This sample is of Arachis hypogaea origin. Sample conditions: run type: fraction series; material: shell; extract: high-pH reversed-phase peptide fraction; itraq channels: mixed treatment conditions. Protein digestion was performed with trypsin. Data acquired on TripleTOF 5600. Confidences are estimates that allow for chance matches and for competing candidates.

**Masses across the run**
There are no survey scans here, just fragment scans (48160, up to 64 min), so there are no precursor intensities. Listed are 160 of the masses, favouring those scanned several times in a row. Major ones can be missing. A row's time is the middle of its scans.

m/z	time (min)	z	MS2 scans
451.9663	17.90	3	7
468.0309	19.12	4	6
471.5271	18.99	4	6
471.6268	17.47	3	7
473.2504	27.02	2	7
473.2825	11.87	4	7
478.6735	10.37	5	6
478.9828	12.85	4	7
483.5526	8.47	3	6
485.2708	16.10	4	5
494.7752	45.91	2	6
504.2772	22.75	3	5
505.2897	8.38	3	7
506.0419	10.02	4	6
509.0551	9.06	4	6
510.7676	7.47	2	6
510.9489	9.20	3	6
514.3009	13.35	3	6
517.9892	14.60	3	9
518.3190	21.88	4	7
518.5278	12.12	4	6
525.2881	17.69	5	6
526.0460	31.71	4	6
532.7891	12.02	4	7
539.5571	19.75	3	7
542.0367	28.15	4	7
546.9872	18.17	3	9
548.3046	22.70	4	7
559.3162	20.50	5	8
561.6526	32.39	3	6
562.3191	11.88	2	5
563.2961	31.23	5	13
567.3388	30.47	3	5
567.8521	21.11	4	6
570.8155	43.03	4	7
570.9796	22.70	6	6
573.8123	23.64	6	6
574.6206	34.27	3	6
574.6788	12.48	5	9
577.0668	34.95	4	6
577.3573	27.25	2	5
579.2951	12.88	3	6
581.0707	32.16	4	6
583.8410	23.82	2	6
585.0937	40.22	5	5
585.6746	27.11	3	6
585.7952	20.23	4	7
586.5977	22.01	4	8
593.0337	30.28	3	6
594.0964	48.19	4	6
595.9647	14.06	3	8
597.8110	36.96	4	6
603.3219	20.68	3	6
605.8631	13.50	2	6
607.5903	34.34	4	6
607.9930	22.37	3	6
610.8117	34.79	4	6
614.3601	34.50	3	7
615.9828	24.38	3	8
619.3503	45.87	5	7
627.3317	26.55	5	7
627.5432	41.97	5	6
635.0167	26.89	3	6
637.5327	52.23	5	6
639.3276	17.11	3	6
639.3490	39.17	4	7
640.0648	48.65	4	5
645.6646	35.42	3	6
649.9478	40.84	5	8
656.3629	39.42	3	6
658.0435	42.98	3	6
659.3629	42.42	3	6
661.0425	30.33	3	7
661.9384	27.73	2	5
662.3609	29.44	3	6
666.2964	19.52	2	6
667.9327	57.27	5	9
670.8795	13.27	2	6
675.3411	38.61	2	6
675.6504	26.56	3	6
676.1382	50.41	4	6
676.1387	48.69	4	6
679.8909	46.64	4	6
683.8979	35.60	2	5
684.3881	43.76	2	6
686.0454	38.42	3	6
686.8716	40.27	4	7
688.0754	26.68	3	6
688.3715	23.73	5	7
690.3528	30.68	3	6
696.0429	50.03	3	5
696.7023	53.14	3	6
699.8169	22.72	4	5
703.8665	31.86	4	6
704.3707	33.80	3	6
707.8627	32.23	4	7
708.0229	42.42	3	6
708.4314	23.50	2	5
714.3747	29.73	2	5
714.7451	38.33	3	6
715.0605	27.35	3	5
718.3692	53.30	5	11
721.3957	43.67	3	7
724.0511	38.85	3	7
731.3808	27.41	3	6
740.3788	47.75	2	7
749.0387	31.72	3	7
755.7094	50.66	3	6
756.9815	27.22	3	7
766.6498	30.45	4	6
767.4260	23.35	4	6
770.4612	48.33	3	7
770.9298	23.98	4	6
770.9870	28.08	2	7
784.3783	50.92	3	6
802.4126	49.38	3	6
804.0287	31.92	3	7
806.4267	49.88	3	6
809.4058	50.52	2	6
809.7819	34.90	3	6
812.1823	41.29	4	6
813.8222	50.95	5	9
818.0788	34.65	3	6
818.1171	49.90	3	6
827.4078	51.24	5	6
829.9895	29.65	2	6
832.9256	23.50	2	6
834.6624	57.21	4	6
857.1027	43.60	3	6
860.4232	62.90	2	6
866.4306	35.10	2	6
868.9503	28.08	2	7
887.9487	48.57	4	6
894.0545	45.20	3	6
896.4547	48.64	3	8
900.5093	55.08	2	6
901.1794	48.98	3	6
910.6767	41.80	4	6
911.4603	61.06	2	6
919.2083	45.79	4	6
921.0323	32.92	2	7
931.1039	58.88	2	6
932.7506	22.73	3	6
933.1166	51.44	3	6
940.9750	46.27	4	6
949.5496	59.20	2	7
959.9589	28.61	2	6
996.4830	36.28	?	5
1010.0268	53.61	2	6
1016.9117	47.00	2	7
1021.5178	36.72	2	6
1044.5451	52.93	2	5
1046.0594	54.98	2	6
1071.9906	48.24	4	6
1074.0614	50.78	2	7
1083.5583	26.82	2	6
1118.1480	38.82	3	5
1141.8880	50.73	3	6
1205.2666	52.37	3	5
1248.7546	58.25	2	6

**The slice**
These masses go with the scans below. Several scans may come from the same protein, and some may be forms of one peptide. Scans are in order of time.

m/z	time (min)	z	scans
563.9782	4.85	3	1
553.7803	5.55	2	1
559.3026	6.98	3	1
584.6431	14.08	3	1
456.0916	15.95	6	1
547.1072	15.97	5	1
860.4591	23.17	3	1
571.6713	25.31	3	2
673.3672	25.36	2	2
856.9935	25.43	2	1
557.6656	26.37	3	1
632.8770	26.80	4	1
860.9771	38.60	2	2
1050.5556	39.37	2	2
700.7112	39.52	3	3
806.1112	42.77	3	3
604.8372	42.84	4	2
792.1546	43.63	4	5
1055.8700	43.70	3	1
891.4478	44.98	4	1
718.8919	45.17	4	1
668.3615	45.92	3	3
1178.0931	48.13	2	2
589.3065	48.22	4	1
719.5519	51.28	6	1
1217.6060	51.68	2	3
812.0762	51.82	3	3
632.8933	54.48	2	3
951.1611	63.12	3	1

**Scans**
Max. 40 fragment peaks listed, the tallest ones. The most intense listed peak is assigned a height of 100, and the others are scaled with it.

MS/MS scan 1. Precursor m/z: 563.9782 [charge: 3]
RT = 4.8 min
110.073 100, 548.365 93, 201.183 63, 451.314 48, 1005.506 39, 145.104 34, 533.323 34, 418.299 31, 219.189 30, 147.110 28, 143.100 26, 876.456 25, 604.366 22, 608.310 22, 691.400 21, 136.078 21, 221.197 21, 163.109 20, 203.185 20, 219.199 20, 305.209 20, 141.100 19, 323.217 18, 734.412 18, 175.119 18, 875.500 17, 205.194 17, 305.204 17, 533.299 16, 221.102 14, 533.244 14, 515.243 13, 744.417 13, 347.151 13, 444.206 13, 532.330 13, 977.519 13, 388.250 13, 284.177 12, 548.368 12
Top candidate: [iTRAQ8plex]-IDASANEHPK[iTRAQ8plex] [99%]
Source protein: protein disulfide-isomerase (Ahy_A07g037335, A0A444Y916)
Explained peaks:
  110.07 immonium H
  305.21 whole tag
  418.30 b(1)
  451.31 y(1)
  533.32 b(2)
  548.37 y(2)
  604.37 b(3)
  691.40 b(4)
  744.42 b(5)-H2O
  876.46 b(6)
  977.52 a(7)
  1005.51 b(7)

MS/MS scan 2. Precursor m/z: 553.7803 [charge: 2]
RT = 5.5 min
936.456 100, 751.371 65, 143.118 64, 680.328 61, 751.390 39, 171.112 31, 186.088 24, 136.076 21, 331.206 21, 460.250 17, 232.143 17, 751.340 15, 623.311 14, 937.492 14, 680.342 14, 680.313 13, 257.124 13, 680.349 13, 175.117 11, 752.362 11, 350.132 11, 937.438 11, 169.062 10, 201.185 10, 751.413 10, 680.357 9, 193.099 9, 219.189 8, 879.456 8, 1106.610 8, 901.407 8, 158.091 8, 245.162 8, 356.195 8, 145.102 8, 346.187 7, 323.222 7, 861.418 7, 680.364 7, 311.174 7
Top candidate: AVGQAGYEVGR [99%]
Source protein: Uncharacterized protein (DS421_19g665770, A0A6B9VBK0)
Explained peaks:
  136.08 immonium Y
  143.12 a(2)
  158.09 y(1)-NH3
  171.11 b(2)
  175.12 y(1)
  186.09 internal GQ
  232.14 y(2)
  257.12 internal GQA
  331.21 y(3)
  350.13 internal GYE
  356.20 b(4)
  460.25 y(4)
  623.31 y(5)
  680.34 y(6)
  751.37 y(7)
  861.42 y(8)-H2O
  936.46 y(9)

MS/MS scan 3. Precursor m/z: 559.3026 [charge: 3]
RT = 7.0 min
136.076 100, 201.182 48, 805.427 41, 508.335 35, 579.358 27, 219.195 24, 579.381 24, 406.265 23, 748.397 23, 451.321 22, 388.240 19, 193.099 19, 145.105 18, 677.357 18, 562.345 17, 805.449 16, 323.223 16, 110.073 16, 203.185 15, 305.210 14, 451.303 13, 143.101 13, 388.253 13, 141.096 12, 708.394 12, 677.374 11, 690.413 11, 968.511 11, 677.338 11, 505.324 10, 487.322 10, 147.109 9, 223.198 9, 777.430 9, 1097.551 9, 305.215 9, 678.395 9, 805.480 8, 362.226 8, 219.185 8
Top candidate: [iTRAQ8plex]-TVGN[Deamidated]AGYEAGK[iTRAQ8plex] [99%]
Source protein: Uncharacterized protein (DS421_19g665770, A0A6B9VBK0)
Explained peaks:
  136.08 immonium Y
  305.22 whole tag
  406.27 b(1)
  451.32 y(1)
  487.32 b(2)-H2O
  505.32 b(2)
  508.34 y(2)
  562.35 b(3)
  579.38 y(3)
  677.37 b(4)
  690.41 y(4)-H2O
  805.43 b(6)
  968.51 b(7)
  1097.55 b(8)

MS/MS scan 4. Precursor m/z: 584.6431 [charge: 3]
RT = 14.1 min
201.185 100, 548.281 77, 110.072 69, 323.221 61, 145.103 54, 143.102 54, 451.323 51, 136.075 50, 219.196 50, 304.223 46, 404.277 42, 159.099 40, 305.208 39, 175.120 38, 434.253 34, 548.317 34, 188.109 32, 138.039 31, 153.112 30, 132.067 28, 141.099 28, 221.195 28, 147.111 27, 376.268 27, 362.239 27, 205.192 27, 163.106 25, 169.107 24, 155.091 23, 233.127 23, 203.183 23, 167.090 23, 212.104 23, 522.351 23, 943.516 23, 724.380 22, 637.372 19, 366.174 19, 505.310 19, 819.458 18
Top candidate: no peptide assigned

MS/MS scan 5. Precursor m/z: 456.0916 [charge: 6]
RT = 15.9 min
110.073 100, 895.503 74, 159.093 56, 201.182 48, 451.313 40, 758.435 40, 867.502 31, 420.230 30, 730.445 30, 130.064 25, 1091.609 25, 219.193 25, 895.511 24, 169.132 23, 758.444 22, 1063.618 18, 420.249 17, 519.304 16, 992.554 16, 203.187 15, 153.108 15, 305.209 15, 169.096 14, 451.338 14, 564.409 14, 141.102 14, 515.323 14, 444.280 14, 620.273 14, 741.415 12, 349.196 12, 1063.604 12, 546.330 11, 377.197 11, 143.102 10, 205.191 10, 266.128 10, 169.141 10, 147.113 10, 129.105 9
Top candidate: [iTRAQ8plex]-RAPEHPVPAAHQDSWLALK[iTRAQ8plex] [90%]
Source protein: Alpha/beta hydrolase fold-3 domain-containing protein (Ahy_B08g092461, A0A444Y437)
Explained peaks:
  110.07 immonium H
  141.10 internal AP-CO
  159.09 immonium W
  169.10 internal AP
  305.21 whole tag
  451.31 y(1)
  515.32 b(2)-NH3
  564.41 y(2)
  620.27 internal PAAHQD
  730.45 a(4)
  741.42 b(4)-NH3
  758.44 b(4)
  867.50 a(5)
  895.50 b(5)
  992.55 b(6)
  1091.61 b(7)

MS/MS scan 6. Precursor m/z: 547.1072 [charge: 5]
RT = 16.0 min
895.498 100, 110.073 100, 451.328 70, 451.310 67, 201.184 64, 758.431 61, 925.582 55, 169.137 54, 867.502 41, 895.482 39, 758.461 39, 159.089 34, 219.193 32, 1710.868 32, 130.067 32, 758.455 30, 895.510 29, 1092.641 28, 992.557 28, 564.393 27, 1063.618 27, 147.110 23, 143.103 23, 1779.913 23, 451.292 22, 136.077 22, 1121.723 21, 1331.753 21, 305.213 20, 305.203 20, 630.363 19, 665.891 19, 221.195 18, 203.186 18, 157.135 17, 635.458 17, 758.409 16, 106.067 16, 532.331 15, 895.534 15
The same neutral mass as scan 5, in a different charge state and at about the same time. Recurring here: that scan's b(4), b(5), b(6) and y(1).
Top candidate: [iTRAQ8plex]-RAPEHPVPAAHQDSWLALK[iTRAQ8plex] [90%]
Source protein: Alpha/beta hydrolase fold-3 domain-containing protein (Ahy_B08g092461, A0A444Y437)
Explained peaks:
  110.07 immonium H
  159.09 immonium W
  305.21 whole tag
  451.31 y(1)
  564.39 y(2)
  630.36 b(9)++
  665.89 b(10)++
  758.46 b(4)
  895.51 b(5)
  992.56 b(6)
  1710.87 b(13)
  1779.91 b(14)-H2O

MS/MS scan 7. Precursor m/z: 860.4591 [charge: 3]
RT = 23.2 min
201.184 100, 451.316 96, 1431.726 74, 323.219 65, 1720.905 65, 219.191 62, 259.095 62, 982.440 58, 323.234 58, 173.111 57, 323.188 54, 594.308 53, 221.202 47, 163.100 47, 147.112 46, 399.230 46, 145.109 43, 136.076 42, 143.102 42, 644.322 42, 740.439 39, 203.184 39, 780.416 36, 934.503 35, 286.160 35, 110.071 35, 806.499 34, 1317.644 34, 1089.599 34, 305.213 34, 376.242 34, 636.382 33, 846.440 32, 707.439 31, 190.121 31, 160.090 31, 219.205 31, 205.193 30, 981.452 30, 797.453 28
Top candidate: [iTRAQ8plex]-AVGHAGYEVGADVSGVVAGGAK[iTRAQ8plex] [90%]
Source protein: Uncharacterized protein (DS421_19g665770, A0A6B9VBK0)
Explained peaks:
  110.07 immonium H
  136.08 immonium Y
  305.21 whole tag
  399.23 b(6)++
  451.32 y(1)
  707.44 y(5)
  740.44 b(5)
  797.45 b(6)
  806.50 y(6)

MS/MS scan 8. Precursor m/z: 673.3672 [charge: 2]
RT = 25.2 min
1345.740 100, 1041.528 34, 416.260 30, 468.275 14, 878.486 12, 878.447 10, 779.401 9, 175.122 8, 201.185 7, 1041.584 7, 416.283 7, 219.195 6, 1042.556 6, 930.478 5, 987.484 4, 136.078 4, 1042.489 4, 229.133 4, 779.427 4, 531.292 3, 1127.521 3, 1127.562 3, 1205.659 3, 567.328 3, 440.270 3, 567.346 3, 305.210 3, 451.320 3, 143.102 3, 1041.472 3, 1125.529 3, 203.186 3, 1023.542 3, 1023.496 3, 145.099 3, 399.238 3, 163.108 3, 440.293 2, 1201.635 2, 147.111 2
Top candidate: [iTRAQ8plex]-YVTFDGLAR [99%]
Source protein: NAD-dependent epimerase/dehydratase domain-containing protein (Ahy_A02g009633, A0A445EHL4)
Explained peaks:
  136.08 immonium Y
  175.12 y(1)
  229.13 y(2)-NH3
  399.24 y(4)-NH3
  416.26 y(4)
  468.28 b(1)
  531.29 y(5)
  567.35 b(2)
  779.40 y(7)
  878.49 y(8)
  930.48 b(5)
  1345.74 precursor

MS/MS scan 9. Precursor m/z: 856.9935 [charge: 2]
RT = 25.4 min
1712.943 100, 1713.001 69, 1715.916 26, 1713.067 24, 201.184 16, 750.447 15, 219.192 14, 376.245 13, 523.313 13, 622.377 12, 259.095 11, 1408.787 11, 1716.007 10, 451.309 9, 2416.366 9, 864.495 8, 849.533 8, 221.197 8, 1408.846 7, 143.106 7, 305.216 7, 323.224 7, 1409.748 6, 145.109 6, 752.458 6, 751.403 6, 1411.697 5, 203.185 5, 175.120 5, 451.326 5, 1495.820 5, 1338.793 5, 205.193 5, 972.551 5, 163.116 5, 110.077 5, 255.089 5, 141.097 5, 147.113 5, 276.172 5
Top candidate: [iTRAQ8plex]-AFVQVLGNEK[iTRAQ8plex] [90%]
Source protein: NAD-dependent epimerase/dehydratase domain-containing protein (Ahy_A02g009633, A0A445EHL4)
Explained peaks:
  376.25 b(1)
  451.33 y(1)
  523.31 b(2)
  622.38 b(3)
  750.45 b(4)
  751.40 y(4)
  864.50 y(5)
  1713.00 precursor

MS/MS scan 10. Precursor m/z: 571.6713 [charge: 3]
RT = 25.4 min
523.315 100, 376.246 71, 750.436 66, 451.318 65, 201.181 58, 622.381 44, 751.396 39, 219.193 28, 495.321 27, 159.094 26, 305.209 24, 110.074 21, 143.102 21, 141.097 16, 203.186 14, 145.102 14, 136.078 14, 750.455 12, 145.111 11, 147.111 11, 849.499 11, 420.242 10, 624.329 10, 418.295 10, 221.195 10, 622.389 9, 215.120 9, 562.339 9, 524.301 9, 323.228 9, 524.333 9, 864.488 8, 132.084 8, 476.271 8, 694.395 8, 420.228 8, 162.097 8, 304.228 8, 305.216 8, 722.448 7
Same neutral mass as scan 9, in a different charge state and at about the same time. The peaks in common include that scan's b(1), b(2), b(3), b(4), y(1) and y(5).
Top candidate: [iTRAQ8plex]-AFVQVLGNEK[iTRAQ8plex] [99%]
Source protein: NAD-dependent epimerase/dehydratase domain-containing protein (Ahy_A02g009633, A0A445EHL4)
Explained peaks:
  305.21 whole tag
  376.25 b(1)
  451.32 y(1)
  495.32 a(2)
  523.32 b(2)
  562.34 y(2)-H2O
  622.39 b(3)
  694.40 y(3)
  722.45 a(4)
  750.44 b(4)
  849.50 b(5)
  864.49 y(5)

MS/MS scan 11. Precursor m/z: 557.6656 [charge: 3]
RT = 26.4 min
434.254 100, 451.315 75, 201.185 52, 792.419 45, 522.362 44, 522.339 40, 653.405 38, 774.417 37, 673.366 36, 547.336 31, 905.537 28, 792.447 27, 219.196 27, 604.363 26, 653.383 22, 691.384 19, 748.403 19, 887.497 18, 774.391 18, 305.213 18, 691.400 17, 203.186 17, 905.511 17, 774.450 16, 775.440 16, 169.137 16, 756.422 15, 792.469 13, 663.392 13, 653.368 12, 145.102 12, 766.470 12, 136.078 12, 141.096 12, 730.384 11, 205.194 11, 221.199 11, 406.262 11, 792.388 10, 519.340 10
Top candidate: [iTRAQ8plex]-ELGSTLLMAK[iTRAQ8plex] [99%]
Source protein: protein disulfide-isomerase (Ahy_A07g037335, A0A444Y916)
Explained peaks:
  305.21 whole tag
  406.26 a(1)
  434.25 b(1)
  451.32 y(1)
  519.34 a(2)
  522.36 y(2)
  547.34 b(2)
  604.36 b(3)
  653.41 y(3)
  691.40 b(4)
  766.47 y(4)
  774.42 b(5)-H2O
  792.45 b(5)
  887.50 b(6)-H2O
  905.54 b(6)

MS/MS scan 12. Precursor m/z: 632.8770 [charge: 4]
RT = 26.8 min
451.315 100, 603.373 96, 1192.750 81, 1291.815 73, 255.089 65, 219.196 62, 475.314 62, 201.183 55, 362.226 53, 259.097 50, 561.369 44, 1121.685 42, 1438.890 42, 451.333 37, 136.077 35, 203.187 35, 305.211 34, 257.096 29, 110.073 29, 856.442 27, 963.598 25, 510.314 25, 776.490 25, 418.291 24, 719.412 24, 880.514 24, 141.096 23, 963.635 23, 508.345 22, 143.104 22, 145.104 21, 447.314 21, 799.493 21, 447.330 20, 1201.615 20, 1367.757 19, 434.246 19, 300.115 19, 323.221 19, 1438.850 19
Top candidate: [iTRAQ8plex]-K[iTRAQ8plex]IGVDAVFLPSDVQK[iTRAQ8plex] [98%]
Source protein: Transmembrane protein (Ahy_A03g012960, A0A445DUJ3)
Explained peaks:
  305.21 whole tag
  451.32 y(1)
  561.37 b(5)++
  776.49 b(9)++
  880.51 y(5)
  1192.75 b(6)
  1291.82 b(7)
  1438.89 b(8)

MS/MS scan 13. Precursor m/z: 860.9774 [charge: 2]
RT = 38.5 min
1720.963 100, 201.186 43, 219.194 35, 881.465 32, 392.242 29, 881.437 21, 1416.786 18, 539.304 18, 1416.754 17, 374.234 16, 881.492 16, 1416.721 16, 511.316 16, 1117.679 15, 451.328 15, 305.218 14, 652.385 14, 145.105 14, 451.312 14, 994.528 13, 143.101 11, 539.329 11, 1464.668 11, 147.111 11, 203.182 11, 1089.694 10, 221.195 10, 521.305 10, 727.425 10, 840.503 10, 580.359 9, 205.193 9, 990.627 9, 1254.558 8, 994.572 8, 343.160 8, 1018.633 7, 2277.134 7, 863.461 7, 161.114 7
Top candidate: [iTRAQ8plex]-SFINDIFEK[iTRAQ8plex] [99%]
Source protein: Histone H2B (Ahy_A01g003225, A0A445ESG0)
Explained peaks:
  343.16 internal IND
  392.24 b(1)
  451.31 y(1)
  511.32 a(2)
  521.31 b(2)-H2O
  539.30 b(2)
  580.36 y(2)
  652.39 b(3)
  727.43 y(3)
  840.50 y(4)
  863.46 b(5)-H2O
  881.47 b(5)
  994.53 b(6)
  1720.96 precursor

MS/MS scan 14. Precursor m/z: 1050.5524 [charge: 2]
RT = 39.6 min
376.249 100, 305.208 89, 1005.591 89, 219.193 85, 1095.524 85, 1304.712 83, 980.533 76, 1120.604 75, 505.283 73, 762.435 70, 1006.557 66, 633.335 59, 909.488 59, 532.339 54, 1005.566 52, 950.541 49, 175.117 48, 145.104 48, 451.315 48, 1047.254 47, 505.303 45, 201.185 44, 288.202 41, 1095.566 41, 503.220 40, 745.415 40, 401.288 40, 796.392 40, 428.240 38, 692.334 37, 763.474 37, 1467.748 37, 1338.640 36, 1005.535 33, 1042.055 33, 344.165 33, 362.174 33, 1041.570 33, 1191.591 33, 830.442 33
Top candidate: [iTRAQ8plex]-AEQYLADSGVPYTIIR [99%]
Source protein: NAD(P)-binding domain-containing protein (Ahy_B02g060727, A0A445AJ72)
Explained peaks:
  175.12 y(1)
  288.20 y(2)
  376.25 b(1)
  401.29 y(3)
  505.28 b(2)
  745.42 y(6)-NH3
  909.49 b(5)
  980.53 b(6)
  1005.57 y(9)
  1041.57 precursor-H2O++
  1042.06 precursor-NH3++
  1095.57 b(7)
  1120.60 y(10)
  1304.71 y(12)

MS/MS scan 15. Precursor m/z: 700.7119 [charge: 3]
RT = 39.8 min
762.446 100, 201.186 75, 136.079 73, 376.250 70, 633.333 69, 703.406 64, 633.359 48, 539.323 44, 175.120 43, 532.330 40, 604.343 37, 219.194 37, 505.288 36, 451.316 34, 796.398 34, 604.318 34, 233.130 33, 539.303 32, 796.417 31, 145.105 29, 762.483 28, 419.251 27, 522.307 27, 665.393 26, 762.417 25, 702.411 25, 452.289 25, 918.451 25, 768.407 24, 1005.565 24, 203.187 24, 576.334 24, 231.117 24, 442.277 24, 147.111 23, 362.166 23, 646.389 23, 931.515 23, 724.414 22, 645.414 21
Same neutral mass as scan 14, in a different charge state and at about the same time. The peaks in common include scan 14's b(1), b(2), y(1) and y(9).
Top candidate: [iTRAQ8plex]-AEQYLADSGVPYTIIR [99%]
Source protein: NAD(P)-binding domain-containing protein (Ahy_B02g060727, A0A445AJ72)
Explained peaks:
  136.08 immonium Y
  175.12 y(1)
  376.25 b(1)
  505.29 b(2)
  633.36 b(3)
  665.39 y(5)
  762.45 y(6)
  796.42 b(4)
  1005.57 y(9)

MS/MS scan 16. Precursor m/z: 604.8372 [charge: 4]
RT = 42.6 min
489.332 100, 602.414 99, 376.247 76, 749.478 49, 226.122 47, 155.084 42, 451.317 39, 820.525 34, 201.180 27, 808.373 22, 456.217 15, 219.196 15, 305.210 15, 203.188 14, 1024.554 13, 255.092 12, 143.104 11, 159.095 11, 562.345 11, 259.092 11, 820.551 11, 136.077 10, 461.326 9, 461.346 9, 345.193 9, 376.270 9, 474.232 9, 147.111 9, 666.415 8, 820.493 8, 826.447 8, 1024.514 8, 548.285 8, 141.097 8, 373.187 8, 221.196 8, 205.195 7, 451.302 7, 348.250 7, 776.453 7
Top candidate: [iTRAQ8plex]-AILFAVPGAFTPTC[Carbamidomethyl]SQK[iTRAQ8plex] [99%]
Source protein: Glutaredoxin-dependent peroxiredoxin (Ahy_B03g062420, A0A444ZU75)
Explained peaks:
  305.21 whole tag
  348.25 a(1)
  373.19 internal PGAF
  376.25 b(1)
  451.32 y(1)
  461.35 a(2)
  474.23 internal PGAFT
  489.33 b(2)
  562.35 y(2)-NH3
  602.41 b(3)
  666.42 y(3)
  749.48 b(4)
  820.53 b(5)
  826.45 y(4)
  1024.55 y(6)

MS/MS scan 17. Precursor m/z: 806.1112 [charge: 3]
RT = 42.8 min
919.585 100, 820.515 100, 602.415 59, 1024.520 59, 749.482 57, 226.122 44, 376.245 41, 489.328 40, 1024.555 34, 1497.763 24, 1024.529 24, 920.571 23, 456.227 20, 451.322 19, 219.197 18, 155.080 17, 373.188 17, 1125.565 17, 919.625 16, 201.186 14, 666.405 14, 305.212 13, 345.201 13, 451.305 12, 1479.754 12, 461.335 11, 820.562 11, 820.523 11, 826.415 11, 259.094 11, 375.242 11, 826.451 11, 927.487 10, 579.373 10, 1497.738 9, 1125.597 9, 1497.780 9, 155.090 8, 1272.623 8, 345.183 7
Same neutral mass as scan 16, at another charge and at about the same time. Recurring here: that scan's b(1), b(2), b(3), b(4), b(5), y(1), y(3) and y(4).
Top candidate: [iTRAQ8plex]-AILFAVPGAFTPTC[Carbamidomethyl]SQK[iTRAQ8plex] [99%]
Source protein: Glutaredoxin-dependent peroxiredoxin (Ahy_B03g062420, A0A444ZU75)
Explained peaks:
  155.08 internal PG
  305.21 whole tag
  373.19 internal PGAF
  376.25 b(1)
  451.32 y(1)
  461.34 a(2)
  489.33 b(2)
  579.37 y(2)
  602.42 b(3)
  666.41 y(3)
  749.48 b(4)
  820.52 b(5)
  826.45 y(4)
  919.59 b(6)
  927.49 y(5)
  1024.53 y(6)
  1125.60 y(7)
  1479.75 y(11)-H2O
  1497.76 y(11)

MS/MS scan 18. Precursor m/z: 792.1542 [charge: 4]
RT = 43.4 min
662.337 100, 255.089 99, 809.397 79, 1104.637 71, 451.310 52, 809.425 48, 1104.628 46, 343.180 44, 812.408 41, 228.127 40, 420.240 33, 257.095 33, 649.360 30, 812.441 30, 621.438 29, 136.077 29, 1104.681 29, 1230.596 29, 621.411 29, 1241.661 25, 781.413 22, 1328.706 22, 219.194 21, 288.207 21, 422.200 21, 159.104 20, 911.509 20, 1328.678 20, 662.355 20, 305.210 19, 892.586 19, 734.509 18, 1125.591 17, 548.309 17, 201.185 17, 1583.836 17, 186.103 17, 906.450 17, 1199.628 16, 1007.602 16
Top candidate: [iTRAQ8plex]-DQNFPPGSTVFYEQFPN[Deamidated]GTLGLK[iTRAQ8plex] [90%]
Source protein: Chalcone-flavonone isomerase family protein (CHI-II, A0A0B5HBM1)
Explained peaks:
  136.08 immonium Y
  305.21 whole tag
  420.24 b(1)
  451.31 y(1)
  621.41 y(3)
  662.34 b(3)
  734.51 y(4)
  781.41 a(4)
  809.40 b(4)
  892.59 y(6)
  906.45 b(5)
  1007.60 y(7)
  1104.64 y(8)
  1230.60 b(9)-H2O

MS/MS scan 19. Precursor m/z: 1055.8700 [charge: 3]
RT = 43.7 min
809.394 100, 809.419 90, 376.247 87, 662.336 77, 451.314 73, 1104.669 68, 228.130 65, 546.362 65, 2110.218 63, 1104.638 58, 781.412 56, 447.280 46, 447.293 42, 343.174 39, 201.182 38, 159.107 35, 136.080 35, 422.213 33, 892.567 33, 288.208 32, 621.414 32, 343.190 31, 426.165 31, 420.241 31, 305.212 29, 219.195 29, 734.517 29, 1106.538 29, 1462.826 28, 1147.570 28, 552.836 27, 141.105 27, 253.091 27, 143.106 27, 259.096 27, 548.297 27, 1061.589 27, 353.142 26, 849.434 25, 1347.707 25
Same neutral mass as scan 18, in a different charge state and at about the same time. The peaks in common include scan 18's b(1), b(3), y(1), y(3), y(4) and y(6).
Top candidate: [iTRAQ8plex]-DQNFPPGSTVFYEQFPN[Deamidated]GTLGLK[iTRAQ8plex] [95%]
Source protein: Chalcone-flavonone isomerase family protein (CHI-II, A0A0B5HBM1)
Explained peaks:
  305.21 whole tag
  420.24 b(1)
  451.31 y(1)
  548.30 b(2)
  552.84 y(8)++
  621.41 y(3)
  662.34 b(3)
  734.52 y(4)
  781.41 a(4)
  809.42 b(4)
  892.57 y(6)
  1104.67 y(8)
  1147.57 b(8)
  1347.71 b(10)

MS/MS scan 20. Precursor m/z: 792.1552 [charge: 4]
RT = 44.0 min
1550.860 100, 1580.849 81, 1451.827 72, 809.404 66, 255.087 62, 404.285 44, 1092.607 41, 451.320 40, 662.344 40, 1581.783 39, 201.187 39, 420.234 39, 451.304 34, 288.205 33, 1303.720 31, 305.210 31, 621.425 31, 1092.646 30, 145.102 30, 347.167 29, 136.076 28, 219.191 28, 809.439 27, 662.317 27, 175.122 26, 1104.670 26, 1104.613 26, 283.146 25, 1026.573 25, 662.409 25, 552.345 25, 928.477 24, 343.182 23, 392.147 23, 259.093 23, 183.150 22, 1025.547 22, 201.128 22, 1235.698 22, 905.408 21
Same neutral mass as scan 19, at another charge and at about the same time. Shared peaks include scan 19's b(1), b(3), b(4), y(1), y(3) and y(8).
Top candidate: [iTRAQ8plex]-DQNFPPGSTVFYEQFPN[Deamidated]GTLGLK[iTRAQ8plex] [70%]; or [iTRAQ8plex]-DQNFPPGSTVFYEQFPNGTLGLK[iTRAQ8plex] isolated at M+1 [15%]
The 1 Da shift has two readings: isotope or deamidation.
Source protein: Chalcone-flavonone isomerase family protein (CHI-II, A0A0B5HBM1)
Explained peaks (top candidate):
  136.08 immonium Y
  420.23 b(1)
  451.32 y(1)
  621.43 y(3)
  662.34 b(3)
  809.40 b(4)
  1104.67 y(8)

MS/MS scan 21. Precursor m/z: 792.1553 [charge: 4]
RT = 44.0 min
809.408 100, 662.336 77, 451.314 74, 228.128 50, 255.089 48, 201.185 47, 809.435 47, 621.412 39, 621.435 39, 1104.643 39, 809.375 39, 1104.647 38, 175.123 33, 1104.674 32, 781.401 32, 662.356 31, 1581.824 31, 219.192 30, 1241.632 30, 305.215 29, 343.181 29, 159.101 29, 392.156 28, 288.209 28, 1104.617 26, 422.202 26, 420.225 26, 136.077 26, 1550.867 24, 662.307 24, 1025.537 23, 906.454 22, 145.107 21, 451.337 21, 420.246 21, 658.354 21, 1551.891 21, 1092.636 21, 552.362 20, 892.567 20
The same neutral mass as scan 19, at another charge and at about the same time. Recurring here: scan 19's b(3), b(4), y(1), y(3), y(6) and y(8).
Top candidate: [iTRAQ8plex]-DQNFPPGSTVFYEQFPN[Deamidated]GTLGLK[iTRAQ8plex] [85%]
Source protein: Chalcone-flavonone isomerase family protein (CHI-II, A0A0B5HBM1)
Explained peaks:
  136.08 immonium Y
  451.31 y(1)
  621.41 y(3)
  662.34 b(3)
  809.41 b(4)
  892.57 y(6)
  906.45 b(5)
  1104.65 y(8)

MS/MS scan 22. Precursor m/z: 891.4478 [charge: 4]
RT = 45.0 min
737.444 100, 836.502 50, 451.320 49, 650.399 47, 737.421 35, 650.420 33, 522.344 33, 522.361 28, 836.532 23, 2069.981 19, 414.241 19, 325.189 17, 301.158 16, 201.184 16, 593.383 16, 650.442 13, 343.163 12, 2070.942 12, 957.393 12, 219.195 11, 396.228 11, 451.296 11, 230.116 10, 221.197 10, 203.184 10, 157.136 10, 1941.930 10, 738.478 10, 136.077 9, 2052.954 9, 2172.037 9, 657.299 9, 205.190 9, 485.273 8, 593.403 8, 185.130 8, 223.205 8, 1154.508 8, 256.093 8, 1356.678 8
Top candidate: LASAAANTVTDAAEAVGHAGYEVGADASGVVSGAAK[iTRAQ8plex] [90%]
Source protein: Uncharacterized protein (DS421_19g665770, A0A6B9VBK0)
Explained peaks:
  136.08 immonium Y
  157.14 a(2)
  185.13 b(2)
  230.12 internal ASA
  325.19 b(4)-H2O
  343.16 internal AAEA
  396.23 b(5)-H2O
  414.24 b(5)
  451.32 y(1)
  485.27 b(6)
  522.36 y(2)
  593.38 y(3)
  650.42 y(4)
  737.44 y(5)
  836.50 y(6)
  1941.93 b(21)
  2052.95 b(22)-H2O
  2070.94 b(22)

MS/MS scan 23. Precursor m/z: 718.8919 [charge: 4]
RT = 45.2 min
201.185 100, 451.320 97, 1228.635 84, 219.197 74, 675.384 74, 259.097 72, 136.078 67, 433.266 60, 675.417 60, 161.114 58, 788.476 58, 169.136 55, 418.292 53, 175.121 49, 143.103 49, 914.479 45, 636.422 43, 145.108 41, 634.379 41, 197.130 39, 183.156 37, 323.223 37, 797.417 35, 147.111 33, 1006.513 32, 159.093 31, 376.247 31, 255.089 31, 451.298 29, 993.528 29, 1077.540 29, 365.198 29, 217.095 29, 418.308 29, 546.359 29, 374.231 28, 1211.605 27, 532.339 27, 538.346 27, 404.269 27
Top candidate: [iTRAQ8plex]-AGIEIVPVFISVDPERDTVEQVR [90%]
Source protein: Thioredoxin domain-containing protein (Ahy_A04g019121, A0A445DFB3)
Explained peaks:
  175.12 y(1)
  376.25 b(1)
  433.27 b(2)
  546.36 b(3)
  675.38 b(4)
  788.48 b(5)
  993.53 y(17)++
  1211.61 y(10)-NH3
  1228.64 y(10)

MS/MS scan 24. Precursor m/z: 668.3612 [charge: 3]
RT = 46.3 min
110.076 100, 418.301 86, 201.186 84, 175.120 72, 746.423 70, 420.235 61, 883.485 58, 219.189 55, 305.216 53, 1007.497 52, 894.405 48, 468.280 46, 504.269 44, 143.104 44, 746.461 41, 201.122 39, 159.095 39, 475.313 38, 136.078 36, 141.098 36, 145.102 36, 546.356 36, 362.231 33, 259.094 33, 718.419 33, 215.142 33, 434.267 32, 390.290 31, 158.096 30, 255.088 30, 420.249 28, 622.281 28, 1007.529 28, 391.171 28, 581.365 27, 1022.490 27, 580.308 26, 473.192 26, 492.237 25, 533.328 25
Top candidate: [iTRAQ8plex]-IQEAHLIFQDLSER [99%]
Source protein: Coatomer subunit epsilon (Ahy_Scaffold6g107954, A0A444WP95)
Explained peaks:
  175.12 y(1)
  418.30 b(1)
  504.27 y(4)
  546.36 b(2)
  746.42 b(4)
  883.49 b(5)
  1007.53 y(8)

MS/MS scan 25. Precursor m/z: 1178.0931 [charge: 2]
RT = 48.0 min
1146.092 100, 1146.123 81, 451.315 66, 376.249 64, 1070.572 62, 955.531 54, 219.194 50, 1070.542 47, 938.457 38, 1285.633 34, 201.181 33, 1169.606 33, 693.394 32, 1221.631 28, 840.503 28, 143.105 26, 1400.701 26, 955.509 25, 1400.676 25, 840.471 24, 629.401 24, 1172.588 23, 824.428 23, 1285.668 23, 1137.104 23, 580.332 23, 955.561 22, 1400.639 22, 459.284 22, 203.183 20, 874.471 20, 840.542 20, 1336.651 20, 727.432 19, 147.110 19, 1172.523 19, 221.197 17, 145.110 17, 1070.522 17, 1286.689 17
Against scan 13, the neutral mass is about 634.23 Da heavier. The peaks in common include that scan's y(1), y(3) and y(4).
Top candidate: [iTRAQ8plex]-AM[Oxidation]GIMNSFIN[Deamidated]DIFEK[iTRAQ8plex] [95%]
Source protein: Histone H2B (Ahy_A01g003225, A0A445ESG0)
Explained peaks:
  376.25 b(1)
  451.32 y(1)
  459.28 b(2)-CH4SO
  693.39 b(4)
  727.43 y(3)
  824.43 b(5)
  840.50 y(4)
  874.47 b(6)-CH4SO
  938.46 b(6)
  955.53 y(5)
  1070.57 y(6)
  1169.61 precursor-NH3++
  1172.59 b(8)
  1285.67 b(9)
  1400.68 b(10)
  1400.70 y(9)-NH3

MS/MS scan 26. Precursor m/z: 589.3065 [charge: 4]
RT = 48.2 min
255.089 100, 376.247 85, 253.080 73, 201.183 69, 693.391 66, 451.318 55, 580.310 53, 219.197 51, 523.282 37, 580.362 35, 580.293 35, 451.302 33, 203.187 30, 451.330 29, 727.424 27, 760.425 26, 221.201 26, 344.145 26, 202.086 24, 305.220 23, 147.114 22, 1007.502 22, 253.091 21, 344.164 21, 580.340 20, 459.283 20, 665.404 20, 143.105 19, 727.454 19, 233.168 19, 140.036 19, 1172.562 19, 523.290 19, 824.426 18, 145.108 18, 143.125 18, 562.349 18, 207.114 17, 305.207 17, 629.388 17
Compared with scan 25, this peptide measures about 0.97 Da lighter. Recurring here: scan 25's b(1), b(4), b(5), b(8), y(1) and y(3).
Top candidate: [iTRAQ8plex]-AM[Oxidation]GIMNSFINDIFEK[iTRAQ8plex] [99%]
Source protein: Histone H2B (Ahy_A01g003225, A0A445ESG0)
Explained peaks:
  376.25 b(1)
  451.32 y(1)
  459.28 b(2)-CH4SO
  523.28 b(2)
  562.35 y(2)-H2O
  580.31 b(3)
  580.36 y(2)
  629.39 b(4)-CH4SO
  693.39 b(4)
  727.42 y(3)
  760.43 b(5)-CH4SO
  824.43 b(5)
  1007.50 b(7)-H2O
  1172.56 b(8)

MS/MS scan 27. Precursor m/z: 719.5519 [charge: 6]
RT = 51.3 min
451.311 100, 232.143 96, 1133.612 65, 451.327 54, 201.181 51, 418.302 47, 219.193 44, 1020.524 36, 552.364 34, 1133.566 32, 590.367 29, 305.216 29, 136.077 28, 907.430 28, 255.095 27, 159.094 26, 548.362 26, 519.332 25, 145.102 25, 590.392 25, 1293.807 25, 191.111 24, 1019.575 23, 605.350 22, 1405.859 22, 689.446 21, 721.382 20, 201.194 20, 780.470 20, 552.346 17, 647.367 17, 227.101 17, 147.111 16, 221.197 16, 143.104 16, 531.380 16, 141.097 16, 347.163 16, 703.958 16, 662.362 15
Top candidate: [iTRAQ8plex]-TIAVGDK[iTRAQ8plex]LPEATFSYLDDAGEVQTTTISDLTK[iTRAQ8plex] [60%]
Source protein: Glutaredoxin-dependent peroxiredoxin (Ahy_B03g062420, A0A444ZU75), if the peptide is right
Explained peaks:
  136.08 immonium Y
  451.31 y(1)
  552.36 y(2)
  590.39 b(3)
  605.35 internal GDK[iTRAQ8plex]
  689.45 b(4)
  703.96 b(8)++
  780.47 y(4)
  1293.81 b(7)

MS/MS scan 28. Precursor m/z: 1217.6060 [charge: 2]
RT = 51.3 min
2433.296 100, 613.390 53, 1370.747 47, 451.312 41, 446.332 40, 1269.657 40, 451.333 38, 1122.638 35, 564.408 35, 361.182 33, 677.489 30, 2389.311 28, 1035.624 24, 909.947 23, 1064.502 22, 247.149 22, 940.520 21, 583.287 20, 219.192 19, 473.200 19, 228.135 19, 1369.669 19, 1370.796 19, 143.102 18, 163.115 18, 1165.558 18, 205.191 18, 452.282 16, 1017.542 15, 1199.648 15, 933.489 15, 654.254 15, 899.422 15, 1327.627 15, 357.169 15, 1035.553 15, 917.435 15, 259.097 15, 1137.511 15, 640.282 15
Top candidate: VFNLEEGGAFTFSGADDLLK[iTRAQ8plex] [90%]
Source protein: Glutaredoxin-dependent peroxiredoxin (Ahy_B03g062420, A0A444ZU75)
Explained peaks:
  247.15 b(2)
  361.18 b(3)
  451.31 y(1)
  564.41 y(2)
  677.49 y(3)
  899.42 b(9)-H2O
  917.44 b(9)
  1064.50 b(10)
  1122.64 y(8)
  1165.56 b(11)
  1370.75 y(10)

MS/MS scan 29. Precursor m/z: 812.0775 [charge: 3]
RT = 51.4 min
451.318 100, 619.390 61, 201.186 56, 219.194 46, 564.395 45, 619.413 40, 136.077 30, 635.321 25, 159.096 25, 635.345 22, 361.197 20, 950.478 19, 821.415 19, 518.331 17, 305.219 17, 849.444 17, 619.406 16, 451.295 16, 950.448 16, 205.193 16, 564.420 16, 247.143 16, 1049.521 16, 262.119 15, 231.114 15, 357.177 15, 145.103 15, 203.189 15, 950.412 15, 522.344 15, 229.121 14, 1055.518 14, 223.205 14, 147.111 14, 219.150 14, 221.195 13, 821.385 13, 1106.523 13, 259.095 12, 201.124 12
The same neutral mass as scan 28, at another charge and at about the same time. Shared peaks include that scan's b(2), y(1) and y(2).
Top candidate: VFNLEEGGAFTFSGADDLLK[iTRAQ8plex] [60%]
Source protein: Glutaredoxin-dependent peroxiredoxin (Ahy_B03g062420, A0A444ZU75), if the peptide is right
Explained peaks:
  219.15 a(2)
  247.14 b(2)
  357.18 internal NLE
  451.32 y(1)
  564.40 y(2)
  635.35 y(9)++

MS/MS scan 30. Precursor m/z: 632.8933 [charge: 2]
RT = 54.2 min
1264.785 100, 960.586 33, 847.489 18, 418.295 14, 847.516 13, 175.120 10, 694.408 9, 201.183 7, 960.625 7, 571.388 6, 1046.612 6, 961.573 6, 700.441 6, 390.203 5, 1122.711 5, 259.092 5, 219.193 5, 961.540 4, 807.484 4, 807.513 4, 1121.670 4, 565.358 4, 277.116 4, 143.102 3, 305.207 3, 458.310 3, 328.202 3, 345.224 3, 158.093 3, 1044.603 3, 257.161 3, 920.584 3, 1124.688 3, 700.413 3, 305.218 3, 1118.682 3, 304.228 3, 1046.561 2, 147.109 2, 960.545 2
Top candidate: [iTRAQ8plex]-IFEILAVR [99%]
Source protein: a variant or close relative of Dolichyl-diphosphooligosaccharide--protein glycosyltransferase subunit 2 (Ahy_A02g009127, A0A445EFV7)
Explained peaks:
  158.09 y(1)-NH3
  175.12 y(1)
  257.16 y(2)-NH3
  328.20 y(3)-NH3
  345.22 y(3)
  390.20 internal FEI
  418.30 b(1)
  458.31 y(4)
  565.36 b(2)
  571.39 y(5)
  694.41 b(3)
  700.44 y(6)
  807.48 b(4)
  847.52 y(7)
  920.58 b(5)
  1264.79 precursor

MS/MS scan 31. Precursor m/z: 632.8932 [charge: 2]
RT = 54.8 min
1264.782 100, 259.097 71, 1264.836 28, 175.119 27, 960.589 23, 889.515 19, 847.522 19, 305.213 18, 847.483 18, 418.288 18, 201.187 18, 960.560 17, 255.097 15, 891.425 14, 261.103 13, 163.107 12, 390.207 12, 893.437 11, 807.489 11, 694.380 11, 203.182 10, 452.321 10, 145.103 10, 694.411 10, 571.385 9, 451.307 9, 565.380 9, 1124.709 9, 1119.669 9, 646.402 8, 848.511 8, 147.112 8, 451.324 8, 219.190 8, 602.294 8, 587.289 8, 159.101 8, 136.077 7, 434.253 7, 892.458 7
The same precursor as scan 30. Recurring here: scan 30's b(3), b(4), y(1) and y(5).
Top candidate: [iTRAQ8plex]-IFEILAVR [90%]
Source protein: a variant or close relative of Dolichyl-diphosphooligosaccharide--protein glycosyltransferase subunit 2 (Ahy_A02g009127, A0A445EFV7)
Explained peaks:
  175.12 y(1)
  305.21 whole tag
  571.39 y(5)
  694.41 b(3)
  807.49 b(4)

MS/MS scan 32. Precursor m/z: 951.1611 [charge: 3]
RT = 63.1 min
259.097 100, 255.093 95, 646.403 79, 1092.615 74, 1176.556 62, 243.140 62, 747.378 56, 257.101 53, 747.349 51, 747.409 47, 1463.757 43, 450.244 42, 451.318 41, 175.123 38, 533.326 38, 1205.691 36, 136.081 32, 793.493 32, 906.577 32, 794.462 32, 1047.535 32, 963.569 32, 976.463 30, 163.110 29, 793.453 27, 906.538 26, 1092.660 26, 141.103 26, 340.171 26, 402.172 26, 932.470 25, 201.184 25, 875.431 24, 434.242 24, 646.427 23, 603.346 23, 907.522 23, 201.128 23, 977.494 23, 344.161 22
Top candidate: [iTRAQ8plex]-EVLFLGELEEVLEATQPAEFQR [99%]
Source protein: Serine/threonine protein phosphatase 2A regulatory subunit (Ahy_A02g005526, A0A445E6X2)
Explained peaks:
  450.24 y(3)
  533.33 b(2)
  646.40 b(3)
  747.38 y(6)
  875.43 y(7)
  906.58 b(5)
  963.57 b(6)
  976.46 y(8)
  1047.54 y(9)
  1092.62 b(7)
  1176.56 y(10)
  1205.69 b(8)
  1463.76 b(10)

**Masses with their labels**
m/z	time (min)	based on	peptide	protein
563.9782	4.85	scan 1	[iTRAQ8plex]-IDASANEHPK[iTRAQ8plex]	protein disulfide-isomerase (A0A444Y916)
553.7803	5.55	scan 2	AVGQAGYEVGR	Uncharacterized protein (A0A6B9VBK0)
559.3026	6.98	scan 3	[iTRAQ8plex]-TVGN[Deamidated]AGYEAGK[iTRAQ8plex]	Uncharacterized protein (A0A6B9VBK0)
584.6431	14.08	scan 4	unassigned	-
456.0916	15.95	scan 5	[iTRAQ8plex]-RAPEHPVPAAHQDSWLALK[iTRAQ8plex]	Alpha/beta hydrolase fold-3 domain-containing protein (A0A444Y437)
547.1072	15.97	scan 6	[iTRAQ8plex]-RAPEHPVPAAHQDSWLALK[iTRAQ8plex]	Alpha/beta hydrolase fold-3 domain-containing protein (A0A444Y437)
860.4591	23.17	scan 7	[iTRAQ8plex]-AVGHAGYEVGADVSGVVAGGAK[iTRAQ8plex]	Uncharacterized protein (A0A6B9VBK0)
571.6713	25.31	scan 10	[iTRAQ8plex]-AFVQVLGNEK[iTRAQ8plex]	NAD-dependent epimerase/dehydratase domain-containing protein (A0A445EHL4)
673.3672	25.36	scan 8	[iTRAQ8plex]-YVTFDGLAR	NAD-dependent epimerase/dehydratase domain-containing protein (A0A445EHL4)
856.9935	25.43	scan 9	[iTRAQ8plex]-AFVQVLGNEK[iTRAQ8plex]	NAD-dependent epimerase/dehydratase domain-containing protein (A0A445EHL4)
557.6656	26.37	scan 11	[iTRAQ8plex]-ELGSTLLMAK[iTRAQ8plex]	protein disulfide-isomerase (A0A444Y916)
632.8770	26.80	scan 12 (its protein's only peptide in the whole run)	[iTRAQ8plex]-K[iTRAQ8plex]IGVDAVFLPSDVQK[iTRAQ8plex]	Transmembrane protein (A0A445DUJ3) (rests on one peptide)
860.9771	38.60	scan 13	[iTRAQ8plex]-SFINDIFEK[iTRAQ8plex]	Histone H2B (A0A445ESG0)
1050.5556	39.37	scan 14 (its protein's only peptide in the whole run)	[iTRAQ8plex]-AEQYLADSGVPYTIIR	NAD(P)-binding domain-containing protein (A0A445AJ72) (rests on one peptide)
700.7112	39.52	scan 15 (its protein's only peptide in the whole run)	[iTRAQ8plex]-AEQYLADSGVPYTIIR	NAD(P)-binding domain-containing protein (A0A445AJ72) (rests on one peptide)
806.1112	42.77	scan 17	[iTRAQ8plex]-AILFAVPGAFTPTC[Carbamidomethyl]SQK[iTRAQ8plex]	Glutaredoxin-dependent peroxiredoxin (A0A444ZU75)
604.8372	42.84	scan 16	[iTRAQ8plex]-AILFAVPGAFTPTC[Carbamidomethyl]SQK[iTRAQ8plex]	Glutaredoxin-dependent peroxiredoxin (A0A444ZU75)
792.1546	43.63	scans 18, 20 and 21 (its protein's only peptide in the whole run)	[iTRAQ8plex]-DQNFPPGSTVFYEQFPN[Deamidated]GTLGLK[iTRAQ8plex]	CHI-II (rests on one peptide)
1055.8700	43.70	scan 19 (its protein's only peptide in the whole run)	[iTRAQ8plex]-DQNFPPGSTVFYEQFPN[Deamidated]GTLGLK[iTRAQ8plex]	CHI-II (rests on one peptide)
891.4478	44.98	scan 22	LASAAANTVTDAAEAVGHAGYEVGADASGVVSGAAK[iTRAQ8plex]	Uncharacterized protein (A0A6B9VBK0)
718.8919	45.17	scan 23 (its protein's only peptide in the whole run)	[iTRAQ8plex]-AGIEIVPVFISVDPERDTVEQVR	Thioredoxin domain-containing protein (A0A445DFB3) (rests on one peptide)
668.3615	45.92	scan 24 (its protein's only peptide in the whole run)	[iTRAQ8plex]-IQEAHLIFQDLSER	Coatomer subunit epsilon (A0A444WP95) (rests on one peptide)
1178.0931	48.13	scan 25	[iTRAQ8plex]-AM[Oxidation]GIMNSFIN[Deamidated]DIFEK[iTRAQ8plex]	Histone H2B (A0A445ESG0)
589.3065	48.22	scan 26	[iTRAQ8plex]-AM[Oxidation]GIMNSFINDIFEK[iTRAQ8plex]	Histone H2B (A0A445ESG0)
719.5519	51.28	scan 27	[iTRAQ8plex]-TIAVGDK[iTRAQ8plex]LPEATFSYLDDAGEVQTTTISDLTK[iTRAQ8plex] (uncertain)	Glutaredoxin-dependent peroxiredoxin (A0A444ZU75), if the peptide is right
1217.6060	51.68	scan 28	VFNLEEGGAFTFSGADDLLK[iTRAQ8plex]	Glutaredoxin-dependent peroxiredoxin (A0A444ZU75)
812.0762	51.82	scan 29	VFNLEEGGAFTFSGADDLLK[iTRAQ8plex] (uncertain)	Glutaredoxin-dependent peroxiredoxin (A0A444ZU75), if the peptide is right
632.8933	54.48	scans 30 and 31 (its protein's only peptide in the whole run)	[iTRAQ8plex]-IFEILAVR	a variant or close relative of Dolichyl-diphosphooligosaccharide--protein glycosyltransferase subunit 2 (A0A445EFV7) (rests on one peptide)
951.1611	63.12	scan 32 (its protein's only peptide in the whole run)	[iTRAQ8plex]-EVLFLGELEEVLEATQPAEFQR	Serine/threonine protein phosphatase 2A regulatory subunit (A0A445E6X2) (rests on one peptide)

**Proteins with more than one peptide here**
- Scans 1 and 11: 2 peptides of protein disulfide-isomerase (Ahy_A07g037335, A0A444Y916). These scans cover residues 131-140 and 481-490 of its 541 residues.
- Scans 2, 3, 7 and 22: 4 peptides of Uncharacterized protein (DS421_19g665770, A0A6B9VBK0). These scans cover residues 8-43, 88-98 and 110-142 of its 155 residues.
- Scans 8, 9 and 10: 2 peptides of NAD-dependent epimerase/dehydratase domain-containing protein (Ahy_A02g009633, A0A445EHL4). These scans cover residues 262-271 and 284-292 of its 384 residues.
- Scans 13, 25 and 26: 2 peptides of Histone H2B (Ahy_A01g003225, A0A445ESG0). These scans cover residues 79-93 of its 344 residues.
- Scans 16, 17 and 28: 2 peptides of Glutaredoxin-dependent peroxiredoxin (Ahy_B03g062420, A0A444ZU75). These scans cover residues 105-121 and 210-229 of its 231 residues. Scans 27 and 29 may belong here too.